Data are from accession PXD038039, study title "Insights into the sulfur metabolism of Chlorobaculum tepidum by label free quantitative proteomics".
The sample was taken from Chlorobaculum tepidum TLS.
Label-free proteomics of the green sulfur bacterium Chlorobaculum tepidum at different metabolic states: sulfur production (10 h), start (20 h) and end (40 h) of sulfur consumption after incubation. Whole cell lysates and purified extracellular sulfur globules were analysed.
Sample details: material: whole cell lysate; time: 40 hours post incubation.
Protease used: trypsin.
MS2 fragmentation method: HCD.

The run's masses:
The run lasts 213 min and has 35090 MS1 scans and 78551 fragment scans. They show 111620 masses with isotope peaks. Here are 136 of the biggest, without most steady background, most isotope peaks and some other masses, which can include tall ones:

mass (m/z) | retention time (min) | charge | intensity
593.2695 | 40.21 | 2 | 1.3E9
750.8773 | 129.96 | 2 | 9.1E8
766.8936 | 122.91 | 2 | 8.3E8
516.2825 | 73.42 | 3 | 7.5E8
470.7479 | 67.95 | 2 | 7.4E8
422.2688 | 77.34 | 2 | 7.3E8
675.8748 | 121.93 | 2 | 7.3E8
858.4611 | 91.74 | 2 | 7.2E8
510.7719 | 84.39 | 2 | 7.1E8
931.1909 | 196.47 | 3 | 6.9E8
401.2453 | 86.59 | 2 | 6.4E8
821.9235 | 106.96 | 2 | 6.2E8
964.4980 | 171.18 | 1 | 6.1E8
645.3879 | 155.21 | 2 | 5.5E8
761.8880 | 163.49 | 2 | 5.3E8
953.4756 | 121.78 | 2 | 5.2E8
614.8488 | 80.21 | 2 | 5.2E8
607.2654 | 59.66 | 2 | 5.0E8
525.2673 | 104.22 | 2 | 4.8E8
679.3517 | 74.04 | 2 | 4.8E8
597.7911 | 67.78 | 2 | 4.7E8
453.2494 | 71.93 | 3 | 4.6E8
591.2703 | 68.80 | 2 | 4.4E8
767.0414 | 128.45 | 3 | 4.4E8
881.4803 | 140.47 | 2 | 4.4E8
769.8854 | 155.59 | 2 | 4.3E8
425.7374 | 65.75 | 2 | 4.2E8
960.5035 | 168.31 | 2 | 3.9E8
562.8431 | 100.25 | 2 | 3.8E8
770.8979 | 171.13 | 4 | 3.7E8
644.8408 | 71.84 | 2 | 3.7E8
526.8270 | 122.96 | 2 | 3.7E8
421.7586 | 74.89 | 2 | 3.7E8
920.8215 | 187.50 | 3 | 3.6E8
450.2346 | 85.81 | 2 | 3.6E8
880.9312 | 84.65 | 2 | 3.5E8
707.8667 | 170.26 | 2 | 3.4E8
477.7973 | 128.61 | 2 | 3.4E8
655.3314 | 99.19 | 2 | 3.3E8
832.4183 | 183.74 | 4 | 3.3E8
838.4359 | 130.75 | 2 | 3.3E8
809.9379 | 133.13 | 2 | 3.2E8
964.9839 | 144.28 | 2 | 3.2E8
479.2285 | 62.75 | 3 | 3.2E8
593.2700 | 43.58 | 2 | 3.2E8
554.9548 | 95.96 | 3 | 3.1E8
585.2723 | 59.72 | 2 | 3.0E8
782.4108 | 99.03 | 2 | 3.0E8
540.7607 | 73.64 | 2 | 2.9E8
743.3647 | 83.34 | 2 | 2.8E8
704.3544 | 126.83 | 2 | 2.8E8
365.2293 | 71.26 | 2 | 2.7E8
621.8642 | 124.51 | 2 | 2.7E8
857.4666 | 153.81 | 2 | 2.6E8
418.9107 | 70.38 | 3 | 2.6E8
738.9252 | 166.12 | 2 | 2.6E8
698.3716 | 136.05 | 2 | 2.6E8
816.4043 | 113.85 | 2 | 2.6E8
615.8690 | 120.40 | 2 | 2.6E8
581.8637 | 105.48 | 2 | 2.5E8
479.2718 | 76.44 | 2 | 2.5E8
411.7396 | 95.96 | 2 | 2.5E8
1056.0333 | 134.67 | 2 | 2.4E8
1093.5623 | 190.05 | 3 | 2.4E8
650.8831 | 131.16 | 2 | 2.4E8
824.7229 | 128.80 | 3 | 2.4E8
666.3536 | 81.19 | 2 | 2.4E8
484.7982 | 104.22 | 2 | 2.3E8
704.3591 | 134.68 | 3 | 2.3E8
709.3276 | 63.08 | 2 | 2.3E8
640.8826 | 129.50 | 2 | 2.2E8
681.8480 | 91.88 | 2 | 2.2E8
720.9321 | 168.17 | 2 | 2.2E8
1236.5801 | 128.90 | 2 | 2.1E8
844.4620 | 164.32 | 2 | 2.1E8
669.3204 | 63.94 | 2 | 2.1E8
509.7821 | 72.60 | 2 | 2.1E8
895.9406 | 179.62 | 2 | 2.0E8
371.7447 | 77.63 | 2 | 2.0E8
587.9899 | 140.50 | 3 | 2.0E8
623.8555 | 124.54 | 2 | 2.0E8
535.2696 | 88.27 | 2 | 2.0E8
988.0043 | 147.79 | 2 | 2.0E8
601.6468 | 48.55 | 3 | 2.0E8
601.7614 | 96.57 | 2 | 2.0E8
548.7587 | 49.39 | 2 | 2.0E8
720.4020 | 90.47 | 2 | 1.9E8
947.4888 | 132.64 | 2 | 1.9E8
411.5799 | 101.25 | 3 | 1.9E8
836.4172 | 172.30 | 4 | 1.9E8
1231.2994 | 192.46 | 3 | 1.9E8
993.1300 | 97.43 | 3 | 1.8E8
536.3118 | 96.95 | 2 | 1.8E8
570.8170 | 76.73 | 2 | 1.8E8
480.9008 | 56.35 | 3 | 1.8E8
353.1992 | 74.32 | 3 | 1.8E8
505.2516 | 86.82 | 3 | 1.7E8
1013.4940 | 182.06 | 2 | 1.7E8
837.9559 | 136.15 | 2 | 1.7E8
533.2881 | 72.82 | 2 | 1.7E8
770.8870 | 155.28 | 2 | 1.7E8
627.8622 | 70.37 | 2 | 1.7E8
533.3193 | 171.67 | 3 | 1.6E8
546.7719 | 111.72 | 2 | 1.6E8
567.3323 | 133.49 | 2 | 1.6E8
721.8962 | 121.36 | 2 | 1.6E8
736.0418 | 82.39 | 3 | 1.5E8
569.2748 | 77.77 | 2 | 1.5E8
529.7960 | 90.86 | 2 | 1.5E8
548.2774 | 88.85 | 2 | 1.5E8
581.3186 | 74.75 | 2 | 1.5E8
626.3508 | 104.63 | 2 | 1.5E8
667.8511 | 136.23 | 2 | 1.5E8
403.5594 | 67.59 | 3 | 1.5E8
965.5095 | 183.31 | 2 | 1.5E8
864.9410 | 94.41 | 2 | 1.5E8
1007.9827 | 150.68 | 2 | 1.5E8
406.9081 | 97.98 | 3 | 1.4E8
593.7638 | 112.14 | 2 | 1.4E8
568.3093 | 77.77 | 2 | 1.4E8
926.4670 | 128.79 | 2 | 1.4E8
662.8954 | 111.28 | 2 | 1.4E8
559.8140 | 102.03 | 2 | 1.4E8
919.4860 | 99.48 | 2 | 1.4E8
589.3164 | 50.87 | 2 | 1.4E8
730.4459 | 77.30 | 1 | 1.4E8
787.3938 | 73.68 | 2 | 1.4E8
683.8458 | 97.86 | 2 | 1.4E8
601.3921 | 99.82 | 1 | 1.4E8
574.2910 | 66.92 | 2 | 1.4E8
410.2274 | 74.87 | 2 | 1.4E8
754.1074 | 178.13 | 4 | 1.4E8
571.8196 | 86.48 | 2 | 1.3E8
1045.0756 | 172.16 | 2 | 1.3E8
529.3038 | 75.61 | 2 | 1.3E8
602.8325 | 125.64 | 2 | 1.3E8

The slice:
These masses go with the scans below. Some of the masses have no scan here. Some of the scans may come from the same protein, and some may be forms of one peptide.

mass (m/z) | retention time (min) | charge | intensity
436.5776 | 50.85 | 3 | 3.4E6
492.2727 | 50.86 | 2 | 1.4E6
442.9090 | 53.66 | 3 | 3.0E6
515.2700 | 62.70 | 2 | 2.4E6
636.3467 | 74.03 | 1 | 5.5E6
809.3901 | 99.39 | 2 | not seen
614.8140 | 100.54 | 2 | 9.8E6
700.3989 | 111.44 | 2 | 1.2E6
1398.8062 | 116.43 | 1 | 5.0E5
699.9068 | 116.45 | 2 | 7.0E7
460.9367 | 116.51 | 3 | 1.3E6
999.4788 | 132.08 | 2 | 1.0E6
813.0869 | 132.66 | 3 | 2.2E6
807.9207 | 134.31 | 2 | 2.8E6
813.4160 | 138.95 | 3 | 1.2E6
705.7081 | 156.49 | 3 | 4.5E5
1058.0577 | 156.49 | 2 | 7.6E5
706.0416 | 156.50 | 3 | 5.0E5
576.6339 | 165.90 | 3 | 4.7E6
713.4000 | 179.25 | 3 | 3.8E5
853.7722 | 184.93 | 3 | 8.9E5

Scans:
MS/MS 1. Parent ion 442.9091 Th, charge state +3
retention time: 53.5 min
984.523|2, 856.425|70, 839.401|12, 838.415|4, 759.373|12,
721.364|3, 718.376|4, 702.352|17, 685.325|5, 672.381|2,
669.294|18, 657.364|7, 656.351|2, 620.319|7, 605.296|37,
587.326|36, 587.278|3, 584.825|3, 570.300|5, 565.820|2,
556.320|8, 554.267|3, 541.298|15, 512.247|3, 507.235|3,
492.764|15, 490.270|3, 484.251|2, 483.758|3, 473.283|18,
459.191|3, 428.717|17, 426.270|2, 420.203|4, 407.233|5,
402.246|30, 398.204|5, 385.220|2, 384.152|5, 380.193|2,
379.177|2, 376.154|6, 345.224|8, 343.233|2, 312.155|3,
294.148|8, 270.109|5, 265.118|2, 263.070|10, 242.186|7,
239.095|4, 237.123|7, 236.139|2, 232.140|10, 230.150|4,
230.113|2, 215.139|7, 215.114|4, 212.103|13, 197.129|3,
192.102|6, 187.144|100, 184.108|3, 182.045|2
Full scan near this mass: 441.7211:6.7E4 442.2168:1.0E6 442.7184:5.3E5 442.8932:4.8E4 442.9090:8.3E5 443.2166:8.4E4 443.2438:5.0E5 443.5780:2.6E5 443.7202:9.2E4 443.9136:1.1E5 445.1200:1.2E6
Match: GTAIKPGN[+0.9840]NAGLGR [0.98]
Labelled peaks: 212.10 [b3-H2O] | 215.11 [y2-NH3] | 230.11 [b3] | 232.14 [y2] | 242.19 [internal IK] | 270.11 [internal PGN[+0.9840]] | 345.22 [y3] | 380.19 [y8++] | 384.15 [internal PGN[+0.9840]N] | 385.22 [y4-NH3] | 398.20 [internal KPGN[+0.9840]] | 402.25 [y4] | 420.20 [y9-NH3++] | 428.72 [y9++] | 473.28 [y5] | 484.25 [y10-NH3++] | 492.76 [y10++] | 570.30 [y6-NH3] | 584.83 [y12++] | 587.33 [y6] | 685.33 [y7-NH3] | 702.35 [y7] | 759.37 [y8] | 839.40 [y9-NH3] | 856.43 [y9] | 984.52 [y10]

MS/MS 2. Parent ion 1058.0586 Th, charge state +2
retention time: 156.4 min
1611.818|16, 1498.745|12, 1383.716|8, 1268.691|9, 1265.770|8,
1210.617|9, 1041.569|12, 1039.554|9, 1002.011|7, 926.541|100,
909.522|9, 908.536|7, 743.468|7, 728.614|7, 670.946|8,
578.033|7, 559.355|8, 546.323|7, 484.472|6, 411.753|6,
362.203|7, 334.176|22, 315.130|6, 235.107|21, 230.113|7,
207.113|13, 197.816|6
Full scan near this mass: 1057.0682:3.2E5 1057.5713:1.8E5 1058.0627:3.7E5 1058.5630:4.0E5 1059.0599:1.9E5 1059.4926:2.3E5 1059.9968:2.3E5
Match: SFVVALDDVQDPGNVGTIIR [0.90]
Labelled peaks: 207.11 [a2] | 235.11 [b2] | 334.18 [b3] | 559.36 [y5] | 908.54 [y9-H2O] | 909.52 [y9-NH3] | 926.54 [y9] | 1041.57 [y10] | 1268.69 [y12] | 1383.72 [y13] | 1498.75 [y14] | 1611.82 [y15]

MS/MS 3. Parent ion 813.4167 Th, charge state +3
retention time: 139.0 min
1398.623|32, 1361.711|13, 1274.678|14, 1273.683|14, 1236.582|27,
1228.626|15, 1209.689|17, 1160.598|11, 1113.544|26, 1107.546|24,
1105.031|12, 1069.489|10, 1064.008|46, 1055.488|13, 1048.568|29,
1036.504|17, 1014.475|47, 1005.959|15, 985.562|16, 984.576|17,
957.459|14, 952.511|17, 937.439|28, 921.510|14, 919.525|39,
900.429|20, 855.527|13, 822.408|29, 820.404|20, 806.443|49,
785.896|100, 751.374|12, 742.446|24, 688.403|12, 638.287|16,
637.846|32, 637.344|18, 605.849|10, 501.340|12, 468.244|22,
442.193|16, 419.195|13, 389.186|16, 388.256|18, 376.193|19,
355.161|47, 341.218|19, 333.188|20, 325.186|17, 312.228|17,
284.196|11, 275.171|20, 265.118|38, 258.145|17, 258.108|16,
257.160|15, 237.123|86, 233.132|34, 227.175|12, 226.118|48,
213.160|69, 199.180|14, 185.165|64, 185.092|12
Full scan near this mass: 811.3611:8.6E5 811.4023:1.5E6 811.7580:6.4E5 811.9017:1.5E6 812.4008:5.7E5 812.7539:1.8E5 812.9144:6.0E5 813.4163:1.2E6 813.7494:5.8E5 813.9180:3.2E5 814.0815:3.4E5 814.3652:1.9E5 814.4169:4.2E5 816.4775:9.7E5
Match: VLVVNNNN[+0.9840]GERFETYIIEGTR [0.90]; alternatively VLVVNNN[+0.9840]NGERFETYIIEGTR [0.05]
Same sequence; the site is what is uncertain.
Labelled peaks (best match): 185.17 [a2] | 213.16 [b2] | 312.23 [b3] | 333.19 [y3] | 468.24 [y8-NH3++] | 688.40 [y6] | 785.90 [y13++] | 900.43 [y15++] | 952.51 [y8] | 957.46 [y16++] | 1005.96 [y17-NH3++] | 1014.48 [y17++] | 1036.50 [b10-H2O] | 1055.49 [y18-NH3++] | 1064.01 [y18++] | 1105.03 [y19-NH3++] | 1113.54 [y19++] | 1228.63 [y10]

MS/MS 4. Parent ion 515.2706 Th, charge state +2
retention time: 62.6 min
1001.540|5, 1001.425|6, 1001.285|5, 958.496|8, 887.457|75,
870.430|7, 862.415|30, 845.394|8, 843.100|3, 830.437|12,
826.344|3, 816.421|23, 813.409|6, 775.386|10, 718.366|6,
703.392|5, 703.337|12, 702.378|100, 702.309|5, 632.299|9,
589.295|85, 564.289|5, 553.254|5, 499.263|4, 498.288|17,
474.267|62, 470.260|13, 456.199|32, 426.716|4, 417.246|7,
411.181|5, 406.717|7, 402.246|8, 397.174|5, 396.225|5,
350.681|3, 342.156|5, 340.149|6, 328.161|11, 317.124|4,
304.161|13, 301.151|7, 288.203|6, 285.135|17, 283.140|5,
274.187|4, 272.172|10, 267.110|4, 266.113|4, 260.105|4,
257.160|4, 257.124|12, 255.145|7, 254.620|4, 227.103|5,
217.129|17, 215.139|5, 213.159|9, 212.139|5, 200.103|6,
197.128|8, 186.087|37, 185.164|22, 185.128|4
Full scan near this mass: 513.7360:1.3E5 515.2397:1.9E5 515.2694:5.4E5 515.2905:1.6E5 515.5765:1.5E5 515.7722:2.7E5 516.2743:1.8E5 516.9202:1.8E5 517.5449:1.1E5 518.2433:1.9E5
Match: AAGQLDGLER [0.99]
Labelled peaks: 186.09 [internal GQ] | 200.10 [b3] | 257.12 [internal AGQ] | 304.16 [y2] | 328.16 [b4] | 406.72 [y7-H2O++] | 417.25 [y3] | 474.27 [y4] | 589.30 [y5] | 702.38 [y6] | 813.41 [y7-NH3] | 830.44 [y7] | 870.43 [y8-NH3] | 887.46 [y8] | 958.50 [y9]

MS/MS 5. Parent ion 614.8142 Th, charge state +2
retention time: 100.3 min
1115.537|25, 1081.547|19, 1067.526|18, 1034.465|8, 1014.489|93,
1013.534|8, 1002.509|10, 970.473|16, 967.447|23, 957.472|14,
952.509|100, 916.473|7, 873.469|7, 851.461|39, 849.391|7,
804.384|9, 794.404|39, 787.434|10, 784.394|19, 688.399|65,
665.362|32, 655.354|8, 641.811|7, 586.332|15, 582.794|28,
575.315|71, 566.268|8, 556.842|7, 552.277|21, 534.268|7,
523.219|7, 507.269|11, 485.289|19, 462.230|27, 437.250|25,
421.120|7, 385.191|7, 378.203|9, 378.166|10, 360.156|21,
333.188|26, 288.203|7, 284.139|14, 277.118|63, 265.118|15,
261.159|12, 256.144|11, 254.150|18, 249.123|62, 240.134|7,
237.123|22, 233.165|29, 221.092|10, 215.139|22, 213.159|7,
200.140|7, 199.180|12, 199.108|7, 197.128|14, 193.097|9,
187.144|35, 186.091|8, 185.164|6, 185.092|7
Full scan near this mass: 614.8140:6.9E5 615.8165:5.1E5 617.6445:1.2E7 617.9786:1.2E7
Compared with scan 3, the neutral mass is about 1209.61 Da lighter. Shared peaks include scan 3's y3, y6 and y8.
Match: FETYIIEGTR [0.99]
Labelled peaks: 249.12 [a2] | 277.12 [b2] | 333.19 [y3] | 360.16 [b3-H2O] | 378.17 [b3] | 378.20 [internal TYI] | 462.23 [y4] | 523.22 [b4-H2O] | 575.32 [y5] | 688.40 [y6] | 851.46 [y7] | 952.51 [y8] | 1081.55 [y9]
Likely interfering peptide: LTGYEIDVYR, charge 2, m/z 614.81; its peaks: 215.14 [b2] | 437.25 [y3] | 552.28 [y4] | 665.36 [y5] | 794.40 [y6] | 957.47 [y7] | 1014.49 [y8] | 1115.54 [y9]

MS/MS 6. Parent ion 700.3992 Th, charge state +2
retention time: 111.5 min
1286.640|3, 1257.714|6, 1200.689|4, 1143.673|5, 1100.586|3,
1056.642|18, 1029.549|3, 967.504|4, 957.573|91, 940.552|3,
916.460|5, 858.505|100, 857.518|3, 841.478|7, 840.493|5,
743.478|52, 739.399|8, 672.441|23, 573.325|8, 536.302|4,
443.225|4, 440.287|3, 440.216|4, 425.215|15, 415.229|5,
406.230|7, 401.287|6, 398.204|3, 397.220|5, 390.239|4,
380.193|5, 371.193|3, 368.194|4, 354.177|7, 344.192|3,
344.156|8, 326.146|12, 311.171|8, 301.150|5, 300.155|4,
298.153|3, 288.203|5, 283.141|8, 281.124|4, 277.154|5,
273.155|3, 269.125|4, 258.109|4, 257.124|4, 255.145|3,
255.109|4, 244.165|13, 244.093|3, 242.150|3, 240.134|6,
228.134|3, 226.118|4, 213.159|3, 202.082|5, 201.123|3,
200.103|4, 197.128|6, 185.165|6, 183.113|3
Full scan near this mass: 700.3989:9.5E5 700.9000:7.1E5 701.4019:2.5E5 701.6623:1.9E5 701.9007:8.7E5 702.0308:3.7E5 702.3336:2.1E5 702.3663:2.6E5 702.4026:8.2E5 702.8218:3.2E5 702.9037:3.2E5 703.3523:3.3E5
Match: AAGGSVVN[+0.9840]AGTIILR [0.99]
Labelled peaks: 200.10 [b3] | 202.08 [internal GGS] | 244.09 [internal N[+0.9840]AG] | 257.12 [b4] | 288.20 [y2] | 301.15 [internal GGSV] | 326.15 [b5-H2O] | 344.16 [b5] | 401.29 [y3] | 415.23 [a6] | 425.22 [b6-H2O] | 443.23 [b6] | 672.44 [y6] | 743.48 [y7] | 840.49 [y8-H2O] | 841.48 [y8-NH3] | 858.51 [y8] | 940.55 [y9-NH3] | 957.57 [y9] | 1056.64 [y10] | 1143.67 [y11] | 1200.69 [y12] | 1257.71 [y13]

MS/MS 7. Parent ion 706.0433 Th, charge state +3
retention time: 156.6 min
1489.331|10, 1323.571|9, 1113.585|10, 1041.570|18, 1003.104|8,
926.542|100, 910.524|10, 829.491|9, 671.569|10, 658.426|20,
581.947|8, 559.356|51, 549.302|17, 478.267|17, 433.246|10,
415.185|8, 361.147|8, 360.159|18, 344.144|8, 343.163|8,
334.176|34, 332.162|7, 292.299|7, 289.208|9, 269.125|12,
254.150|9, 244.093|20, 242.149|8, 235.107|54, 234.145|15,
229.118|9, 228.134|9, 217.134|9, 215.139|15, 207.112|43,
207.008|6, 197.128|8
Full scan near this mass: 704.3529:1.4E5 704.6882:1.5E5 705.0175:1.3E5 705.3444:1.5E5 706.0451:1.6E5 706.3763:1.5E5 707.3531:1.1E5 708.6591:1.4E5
Match: SFVVALDDVQDPGNVGTIIR picked at isotope +1 [0.90]
Labelled peaks: 197.13 [internal TI-H2O] | 207.11 [a2] | 215.14 [internal TI] | 228.13 [internal VQ] | 229.12 [internal LD] | 235.11 [b2] | 244.09 [internal QD] | 269.13 [internal PGN] | 334.18 [b3] | 343.16 [internal DVQ] | 344.14 [internal LDD] | 415.19 [internal ALDD] | 433.25 [b4] | 559.36 [y5] | 658.43 [y6] | 829.49 [y8] | 926.54 [y9] | 1041.57 [y10]

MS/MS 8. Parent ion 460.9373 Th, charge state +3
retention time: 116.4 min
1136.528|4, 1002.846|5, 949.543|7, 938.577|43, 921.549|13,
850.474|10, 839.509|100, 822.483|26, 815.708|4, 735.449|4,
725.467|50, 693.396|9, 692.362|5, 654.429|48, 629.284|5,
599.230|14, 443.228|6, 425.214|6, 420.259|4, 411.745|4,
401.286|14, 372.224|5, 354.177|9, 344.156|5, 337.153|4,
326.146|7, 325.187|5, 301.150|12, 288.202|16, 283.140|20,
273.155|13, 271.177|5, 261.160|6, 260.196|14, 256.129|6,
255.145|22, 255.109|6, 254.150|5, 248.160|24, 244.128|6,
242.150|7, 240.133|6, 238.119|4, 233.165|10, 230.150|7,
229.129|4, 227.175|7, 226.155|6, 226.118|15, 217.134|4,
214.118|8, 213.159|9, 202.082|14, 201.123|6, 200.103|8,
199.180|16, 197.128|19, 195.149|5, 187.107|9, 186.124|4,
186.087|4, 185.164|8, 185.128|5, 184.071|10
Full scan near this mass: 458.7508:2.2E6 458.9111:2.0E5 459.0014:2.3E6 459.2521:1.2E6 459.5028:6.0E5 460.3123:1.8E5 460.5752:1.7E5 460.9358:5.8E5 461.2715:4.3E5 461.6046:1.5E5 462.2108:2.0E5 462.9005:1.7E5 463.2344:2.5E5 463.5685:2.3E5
Against scan 6, the neutral mass is about 18.99 Da lighter. The peaks in common include that scan's b3, b5, b6, y2 and y3. Shifted by that mass: that scan's y8 to 839.51, y9 to 938.58.
Match: AAGGSVVNAGT[-18.0106]IILR [0.85]; alternatively another sequence or form [0.15]
Labelled peaks: 184.07 [internal GGS-H2O] | 186.09 [internal NA] | 186.12 [internal VN-CO] | 187.11 [internal SV] | 197.13 [internal T[-18.0106]I] | 199.18 [internal II-CO] | 200.10 [b3] | 202.08 [internal GGS] | 214.12 [internal VN] | 226.12 [internal GSV-H2O] | 227.18 [internal II] | 244.13 [internal GSV] | 254.15 [internal GT[-18.0106]I] | 271.18 [y2-NH3] | 288.20 [y2] | 301.15 [internal GGSV] | 325.19 [internal AGT[-18.0106]I] | 326.15 [b5-H2O] | 344.16 [b5] | 401.29 [y3] | 411.75 [y8-NH3++] | 420.26 [y8++] | 425.21 [b6-H2O] | 443.23 [b6] | 654.43 [y6] | 725.47 [y7] | 822.48 [y8-NH3] | 839.51 [y8] | 921.55 [y9-NH3] | 938.58 [y9]

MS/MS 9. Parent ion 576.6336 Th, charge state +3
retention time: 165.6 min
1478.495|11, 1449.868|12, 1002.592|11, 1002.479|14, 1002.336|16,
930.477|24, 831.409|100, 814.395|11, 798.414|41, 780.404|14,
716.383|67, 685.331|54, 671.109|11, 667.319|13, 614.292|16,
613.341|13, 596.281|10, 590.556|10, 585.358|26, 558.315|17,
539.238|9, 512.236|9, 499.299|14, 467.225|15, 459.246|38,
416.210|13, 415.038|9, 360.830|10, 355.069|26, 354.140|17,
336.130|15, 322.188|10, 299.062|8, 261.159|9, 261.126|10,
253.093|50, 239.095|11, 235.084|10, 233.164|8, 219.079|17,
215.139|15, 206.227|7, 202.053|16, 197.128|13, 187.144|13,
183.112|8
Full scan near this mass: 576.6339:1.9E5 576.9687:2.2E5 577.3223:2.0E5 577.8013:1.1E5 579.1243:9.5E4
Match: DHTIFALVDGTVHFR [0.99]
Labelled peaks: 187.14 [internal TI-CO] | 197.13 [internal TI-H2O] | 215.14 [internal TI] | 233.16 [internal IF-CO] | 235.08 [b2-H2O] | 253.09 [b2] | 261.16 [internal IF] | 322.19 [y2] | 336.13 [b3-H2O] | 354.14 [b3] | 416.21 [y7++] | 459.25 [y3] | 467.23 [b4] | 558.32 [y4] | 596.28 [b5-H2O] | 614.29 [b5] | 667.32 [b6-H2O] | 685.33 [b6] | 716.38 [y6] | 780.40 [b7-H2O] | 798.41 [b7] | 831.41 [y7] | 930.48 [y8]

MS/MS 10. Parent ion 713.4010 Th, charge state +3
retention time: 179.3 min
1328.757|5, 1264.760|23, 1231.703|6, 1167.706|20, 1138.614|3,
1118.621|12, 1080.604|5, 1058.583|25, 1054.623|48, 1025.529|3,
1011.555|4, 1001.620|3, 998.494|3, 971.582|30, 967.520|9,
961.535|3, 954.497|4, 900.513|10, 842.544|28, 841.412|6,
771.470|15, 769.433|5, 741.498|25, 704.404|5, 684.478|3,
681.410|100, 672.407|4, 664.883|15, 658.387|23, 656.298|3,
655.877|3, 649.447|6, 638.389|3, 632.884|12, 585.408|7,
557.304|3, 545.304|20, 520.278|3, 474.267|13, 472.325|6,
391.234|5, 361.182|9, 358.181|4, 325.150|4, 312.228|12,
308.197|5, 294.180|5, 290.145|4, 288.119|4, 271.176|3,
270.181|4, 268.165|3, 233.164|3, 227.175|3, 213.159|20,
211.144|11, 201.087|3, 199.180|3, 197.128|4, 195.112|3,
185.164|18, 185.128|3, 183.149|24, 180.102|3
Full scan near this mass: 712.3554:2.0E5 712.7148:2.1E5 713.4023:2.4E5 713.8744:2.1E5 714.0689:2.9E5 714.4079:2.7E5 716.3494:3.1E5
Match: VLVIGNEANGISAEILALADR [0.99]
Labelled peaks: 185.16 [a2] | 213.16 [b2] | 270.18 [internal VIG] | 288.12 [internal SAE] | 290.15 [y2] | 312.23 [b3] | 361.18 [y3] | 474.27 [y4] | 545.30 [y5] | 658.39 [y6] | 771.47 [y7] | 900.51 [y8] | 967.52 [b10] | 1058.58 [y10] | 1080.60 [b11]

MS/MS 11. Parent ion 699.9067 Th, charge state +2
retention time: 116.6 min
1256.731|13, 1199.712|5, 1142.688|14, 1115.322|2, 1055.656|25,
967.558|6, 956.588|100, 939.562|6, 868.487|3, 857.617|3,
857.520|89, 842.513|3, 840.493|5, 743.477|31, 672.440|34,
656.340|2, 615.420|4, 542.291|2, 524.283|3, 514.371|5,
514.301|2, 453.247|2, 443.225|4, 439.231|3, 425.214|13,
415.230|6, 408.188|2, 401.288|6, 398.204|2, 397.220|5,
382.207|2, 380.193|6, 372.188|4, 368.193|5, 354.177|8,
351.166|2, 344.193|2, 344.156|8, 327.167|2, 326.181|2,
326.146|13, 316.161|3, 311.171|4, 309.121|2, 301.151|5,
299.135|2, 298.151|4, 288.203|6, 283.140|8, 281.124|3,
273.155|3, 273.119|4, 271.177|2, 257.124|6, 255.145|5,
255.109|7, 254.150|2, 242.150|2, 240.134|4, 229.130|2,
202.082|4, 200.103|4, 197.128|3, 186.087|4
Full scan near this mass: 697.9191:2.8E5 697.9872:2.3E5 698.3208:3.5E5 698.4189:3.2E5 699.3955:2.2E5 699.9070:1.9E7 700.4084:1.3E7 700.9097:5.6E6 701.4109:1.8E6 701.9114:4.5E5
Against scan 6, the neutral mass is about 0.98 Da lighter. The peaks in common include scan 6's b3, b4, b5, b6, y2, y3, y6 and y7. Moved by the same mass: that scan's y8 to 857.52, y9 to 956.59, y10 to 1055.66, y11 to 1142.69, y12 to 1199.71.
Match: AAGGSVVNAGTIILR [0.99]
Labelled peaks: 186.09 [internal NA] | 200.10 [b3] | 202.08 [internal GGS] | 229.13 [a4] | 257.12 [b4] | 271.18 [y2-NH3] | 273.12 [internal AGGS] | 288.20 [y2] | 301.15 [internal GGSV] | 316.16 [a5] | 326.15 [b5-H2O] | 344.16 [b5] | 401.29 [y3] | 415.23 [a6] | 425.21 [b6-H2O] | 443.23 [b6] | 514.30 [a7] | 514.37 [y4] | 524.28 [b7-H2O] | 542.29 [b7] | 615.42 [y5] | 656.34 [b8] | 672.44 [y6] | 743.48 [y7] | 840.49 [y8-NH3] | 857.52 [y8] | 939.56 [y9-NH3] | 956.59 [y9] | 1055.66 [y10] | 1142.69 [y11] | 1199.71 [y12] | 1256.73 [y13]

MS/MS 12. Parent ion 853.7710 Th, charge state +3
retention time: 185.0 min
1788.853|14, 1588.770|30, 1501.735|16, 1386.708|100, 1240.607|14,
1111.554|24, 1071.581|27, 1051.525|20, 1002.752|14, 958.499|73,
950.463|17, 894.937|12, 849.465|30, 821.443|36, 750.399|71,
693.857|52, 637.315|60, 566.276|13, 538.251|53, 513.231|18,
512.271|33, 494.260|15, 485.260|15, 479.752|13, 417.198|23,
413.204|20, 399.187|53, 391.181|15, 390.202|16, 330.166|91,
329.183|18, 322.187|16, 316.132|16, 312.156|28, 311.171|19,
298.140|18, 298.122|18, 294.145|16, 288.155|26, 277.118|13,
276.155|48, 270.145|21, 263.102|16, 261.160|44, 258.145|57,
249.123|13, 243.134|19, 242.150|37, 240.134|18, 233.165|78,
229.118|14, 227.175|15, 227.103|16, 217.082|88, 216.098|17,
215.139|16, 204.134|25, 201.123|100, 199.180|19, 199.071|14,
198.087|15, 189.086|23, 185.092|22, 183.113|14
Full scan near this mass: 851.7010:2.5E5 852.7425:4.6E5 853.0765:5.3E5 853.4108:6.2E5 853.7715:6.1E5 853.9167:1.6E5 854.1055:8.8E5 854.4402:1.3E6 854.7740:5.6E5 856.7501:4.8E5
Match: TVSELLQSLSDPSMLHALVFDEK [0.99]
Labelled peaks: 183.11 [b2-H2O] | 185.09 [internal PS] | 189.09 [internal SE-CO] | 198.09 [internal QS-H2O] | 199.07 [internal SE-H2O] | 199.18 [internal LL-CO] | 201.12 [b2] | 215.14 [internal EL-CO] | 216.10 [internal QS] | 217.08 [internal SE] | 227.18 [internal LL] | 242.15 [internal LQ] | 243.13 [internal EL] | 258.15 [y2-H2O] | 263.10 [internal FD] | 270.15 [b3-H2O] | 276.16 [y2] | 288.16 [b3] | 298.12 [internal PSM-H2O] | 311.17 [internal LQS-H2O] | 312.16 [internal SEL-H2O] | 316.13 [internal PSM] | 322.19 [internal LHA] | 329.18 [internal LQS] | 330.17 [internal SEL] | 391.18 [y3] | 399.19 [b4-H2O] | 413.20 [internal LSDP] | 417.20 [b4] | 479.75 [y8++] | 512.27 [b5-H2O] | 538.25 [y4] | 566.28 [internal PSMLH] | 637.32 [y5] | 693.86 [y12++] | 750.40 [y6] | 821.44 [y7] | 894.94 [y16++] | 950.46 [y17-NH3++] | 958.50 [y8] | 1071.58 [y9] | 1386.71 [y12] | 1501.74 [y13] | 1588.77 [y14]

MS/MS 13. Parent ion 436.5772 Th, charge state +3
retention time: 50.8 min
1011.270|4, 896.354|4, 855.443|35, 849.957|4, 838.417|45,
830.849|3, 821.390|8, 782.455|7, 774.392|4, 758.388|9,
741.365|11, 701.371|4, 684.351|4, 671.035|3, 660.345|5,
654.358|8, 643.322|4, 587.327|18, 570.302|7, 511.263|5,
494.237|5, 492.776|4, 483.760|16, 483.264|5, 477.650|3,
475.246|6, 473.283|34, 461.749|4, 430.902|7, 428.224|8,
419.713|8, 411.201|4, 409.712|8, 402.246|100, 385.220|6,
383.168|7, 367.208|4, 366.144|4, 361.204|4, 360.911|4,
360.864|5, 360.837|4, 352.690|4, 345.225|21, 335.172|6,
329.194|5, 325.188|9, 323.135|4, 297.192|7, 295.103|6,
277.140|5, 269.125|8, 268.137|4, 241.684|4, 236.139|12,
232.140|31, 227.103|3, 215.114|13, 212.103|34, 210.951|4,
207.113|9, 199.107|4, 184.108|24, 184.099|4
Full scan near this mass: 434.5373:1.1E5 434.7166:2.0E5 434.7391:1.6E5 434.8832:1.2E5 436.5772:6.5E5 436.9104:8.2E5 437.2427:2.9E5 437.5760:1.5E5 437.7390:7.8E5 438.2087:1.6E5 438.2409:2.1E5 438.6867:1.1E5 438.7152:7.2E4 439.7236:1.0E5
Match: GT[-18.0106]AIKPGNNAGLGR [0.50]; alternatively another sequence or form [0.50]
Labelled peaks: 184.11 [a3] | 212.10 [b3] | 215.11 [y2-NH3] | 232.14 [y2] | 269.13 [internal PGN] | 297.19 [a4] | 325.19 [b4] | 345.23 [y3] | 352.69 [b8-NH3++] | 361.20 [b8++] | 383.17 [internal PGNN] | 385.22 [y4-NH3] | 402.25 [y4] | 409.71 [b9-NH3++] | 419.71 [y9-NH3++] | 428.22 [y9++] | 430.90 [precursor-NH3+++] | 473.28 [y5] | 483.76 [y10-NH3++] | 570.30 [y6-NH3] | 587.33 [y6] | 701.37 [y7] | 741.37 [y8-NH3] | 758.39 [y8] | 838.42 [y9-NH3] | 855.44 [y9]

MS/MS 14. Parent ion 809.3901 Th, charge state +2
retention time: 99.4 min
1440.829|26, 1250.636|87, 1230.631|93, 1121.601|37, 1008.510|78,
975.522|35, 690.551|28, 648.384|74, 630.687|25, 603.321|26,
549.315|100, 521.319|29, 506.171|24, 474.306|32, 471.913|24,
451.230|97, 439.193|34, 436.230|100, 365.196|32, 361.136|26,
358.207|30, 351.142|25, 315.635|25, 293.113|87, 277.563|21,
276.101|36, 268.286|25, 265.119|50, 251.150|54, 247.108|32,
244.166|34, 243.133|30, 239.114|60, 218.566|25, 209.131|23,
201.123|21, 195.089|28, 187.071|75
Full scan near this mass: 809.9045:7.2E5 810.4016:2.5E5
Match: IHNAIVTSGDLEYEG [0.99]
Labelled peaks: 187.07 [y2-H2O] | 251.15 [b2] | 361.14 [internal TSGD] | 365.20 [b3] | 436.23 [b4] | 521.32 [a5] | 549.32 [b5] | 648.38 [b6] | 1008.51 [b10] | 1121.60 [b11] | 1250.64 [b12]

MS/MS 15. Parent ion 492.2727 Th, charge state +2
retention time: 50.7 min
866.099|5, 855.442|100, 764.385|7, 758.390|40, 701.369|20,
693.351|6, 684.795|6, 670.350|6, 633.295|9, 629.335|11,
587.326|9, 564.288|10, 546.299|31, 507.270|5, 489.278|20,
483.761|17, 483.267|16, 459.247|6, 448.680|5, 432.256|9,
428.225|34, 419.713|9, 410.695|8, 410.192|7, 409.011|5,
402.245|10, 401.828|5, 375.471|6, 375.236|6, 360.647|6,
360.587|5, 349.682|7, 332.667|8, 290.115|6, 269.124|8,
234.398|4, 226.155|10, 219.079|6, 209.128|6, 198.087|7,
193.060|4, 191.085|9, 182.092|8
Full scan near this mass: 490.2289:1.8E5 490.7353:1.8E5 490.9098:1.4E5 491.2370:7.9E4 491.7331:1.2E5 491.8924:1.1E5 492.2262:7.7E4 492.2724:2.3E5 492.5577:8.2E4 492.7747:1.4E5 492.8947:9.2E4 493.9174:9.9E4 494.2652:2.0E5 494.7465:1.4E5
Match: KPGNNAGLGR [0.99]
Labelled peaks: 209.13 [b2-NH3] | 226.16 [b2] | 269.12 [internal PGN] | 402.25 [y4] | 419.71 [y9-NH3++] | 428.23 [y9++] | 483.27 [precursor-H2O++] | 483.76 [precursor-NH3++] | 564.29 [b6-H2O] | 587.33 [y6] | 701.37 [y7] | 758.39 [y8] | 855.44 [y9]

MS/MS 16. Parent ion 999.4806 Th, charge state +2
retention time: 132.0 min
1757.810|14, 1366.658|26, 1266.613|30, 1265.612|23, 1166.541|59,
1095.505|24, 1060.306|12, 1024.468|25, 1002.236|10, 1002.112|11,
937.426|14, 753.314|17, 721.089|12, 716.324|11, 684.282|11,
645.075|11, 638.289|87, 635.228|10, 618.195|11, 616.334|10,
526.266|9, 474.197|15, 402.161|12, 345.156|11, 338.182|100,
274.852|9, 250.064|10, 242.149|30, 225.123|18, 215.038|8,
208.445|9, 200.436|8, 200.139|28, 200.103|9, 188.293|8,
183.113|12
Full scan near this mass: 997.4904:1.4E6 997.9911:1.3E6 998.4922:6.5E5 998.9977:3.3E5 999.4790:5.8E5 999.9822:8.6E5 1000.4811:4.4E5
Match: LQADGFTVAASALDGQDYR [0.99]
Labelled peaks: 200.10 [internal QA] | 225.12 [b2-NH3] | 242.15 [b2] | 338.18 [y2] | 638.29 [y5] | 716.32 [b7-NH3] | 753.31 [y6] | 1024.47 [y9] | 1095.51 [y10] | 1166.54 [y11] | 1265.61 [y12] | 1266.61 [y12 isotope] | 1366.66 [y13]

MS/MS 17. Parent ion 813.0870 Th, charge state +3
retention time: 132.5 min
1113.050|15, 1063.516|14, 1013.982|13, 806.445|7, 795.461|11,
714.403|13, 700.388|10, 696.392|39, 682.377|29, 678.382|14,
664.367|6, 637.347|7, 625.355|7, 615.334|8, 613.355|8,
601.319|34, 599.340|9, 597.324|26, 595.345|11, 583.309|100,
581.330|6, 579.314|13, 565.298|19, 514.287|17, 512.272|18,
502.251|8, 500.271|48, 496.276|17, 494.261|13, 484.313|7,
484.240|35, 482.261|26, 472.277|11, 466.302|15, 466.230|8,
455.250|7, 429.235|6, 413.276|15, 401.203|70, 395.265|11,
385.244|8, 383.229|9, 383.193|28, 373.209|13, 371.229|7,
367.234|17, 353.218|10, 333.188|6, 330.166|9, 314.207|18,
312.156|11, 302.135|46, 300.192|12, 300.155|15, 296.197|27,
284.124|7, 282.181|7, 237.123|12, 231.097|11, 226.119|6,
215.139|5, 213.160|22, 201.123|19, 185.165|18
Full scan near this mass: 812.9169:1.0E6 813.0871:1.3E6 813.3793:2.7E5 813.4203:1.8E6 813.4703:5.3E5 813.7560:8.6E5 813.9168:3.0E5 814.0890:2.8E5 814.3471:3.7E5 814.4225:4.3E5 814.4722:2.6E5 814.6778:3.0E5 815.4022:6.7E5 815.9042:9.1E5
Compared with scan 3, this peptide measures about 0.99 Da lighter. Shared peaks include that scan's b2 and y3. Moved by the same mass, divided by the ion's charge: that scan's y17++ to 1013.98, y18++ to 1063.52, y19++ to 1113.05.
Match: VLVVNNNNGERFETYIIEGTR [0.60]; alternatively another sequence or form [0.40]
Labelled peaks: 185.17 [a2] | 213.16 [b2] | 333.19 [y3] | 1013.98 [y17++] | 1063.52 [y18++] | 1113.05 [y19++]

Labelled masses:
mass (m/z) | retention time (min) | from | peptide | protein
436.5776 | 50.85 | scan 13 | GT[-18.0106]AIKPGNNAGLGR (only a guess) | rpmA, if the peptide is right
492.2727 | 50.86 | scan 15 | KPGNNAGLGR | rpmA
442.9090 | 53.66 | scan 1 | GTAIKPGN[+0.9840]NAGLGR | rpmA
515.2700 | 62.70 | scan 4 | AAGQLDGLER | SpoU rRNA methylase family protein (Q8KBA1)
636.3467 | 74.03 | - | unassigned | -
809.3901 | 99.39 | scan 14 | IHNAIVTSGDLEYEG | panD
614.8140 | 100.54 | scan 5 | FETYIIEGTR | panD
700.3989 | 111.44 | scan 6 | AAGGSVVN[+0.9840]AGTIILR | rpmA
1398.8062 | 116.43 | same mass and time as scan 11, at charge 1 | AAGGSVVNAGTIILR | rpmA
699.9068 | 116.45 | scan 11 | AAGGSVVNAGTIILR | rpmA
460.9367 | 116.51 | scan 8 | AAGGSVVNAGT[-18.0106]IILR | rpmA
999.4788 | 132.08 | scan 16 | LQADGFTVAASALDGQDYR | SpoU rRNA methylase family protein (Q8KBA1)
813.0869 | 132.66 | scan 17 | VLVVNNNNGERFETYIIEGTR (uncertain) | panD, if the peptide is right
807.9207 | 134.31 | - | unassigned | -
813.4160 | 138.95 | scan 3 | VLVVNNNN[+0.9840]GERFETYIIEGTR (site uncertain) | panD
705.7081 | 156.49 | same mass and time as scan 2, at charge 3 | SFVVALDDVQDPGNVGTIIR | SpoU rRNA methylase family protein (Q8KBA1)
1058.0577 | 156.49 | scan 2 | SFVVALDDVQDPGNVGTIIR | SpoU rRNA methylase family protein (Q8KBA1)
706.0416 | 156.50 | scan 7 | SFVVALDDVQDPGNVGTIIR picked at isotope +1 | SpoU rRNA methylase family protein (Q8KBA1)
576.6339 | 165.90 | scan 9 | DHTIFALVDGTVHFR | rpmA
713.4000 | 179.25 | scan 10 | VLVIGNEANGISAEILALADR | SpoU rRNA methylase family protein (Q8KBA1)
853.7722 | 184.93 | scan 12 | TVSELLQSLSDPSMLHALVFDEK | SpoU rRNA methylase family protein (Q8KBA1)

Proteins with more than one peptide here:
- Scans 1, 6, 8, 9, 11 and 15: 4 peptides of Large ribosomal subunit protein bL27 (rpmA, Q8KCB7). These scans cover residues 25-39 and 42-70 of its 84 residues. Scan 13 may belong here too.
- Scans 2, 4, 7, 10, 12 and 16: 5 peptides of SpoU rRNA methylase family protein (CT1888, Q8KBA1). These scans cover residues 39-71, 115-134, 184-202 and 212-232 of its 263 residues.
- Scans 3, 5 and 14: 3 peptides of Aspartate 1-decarboxylase (panD, Q8KFS0). These scans cover residues 10-24 and 44-64 of its 128 residues. Scan 17 may belong here too.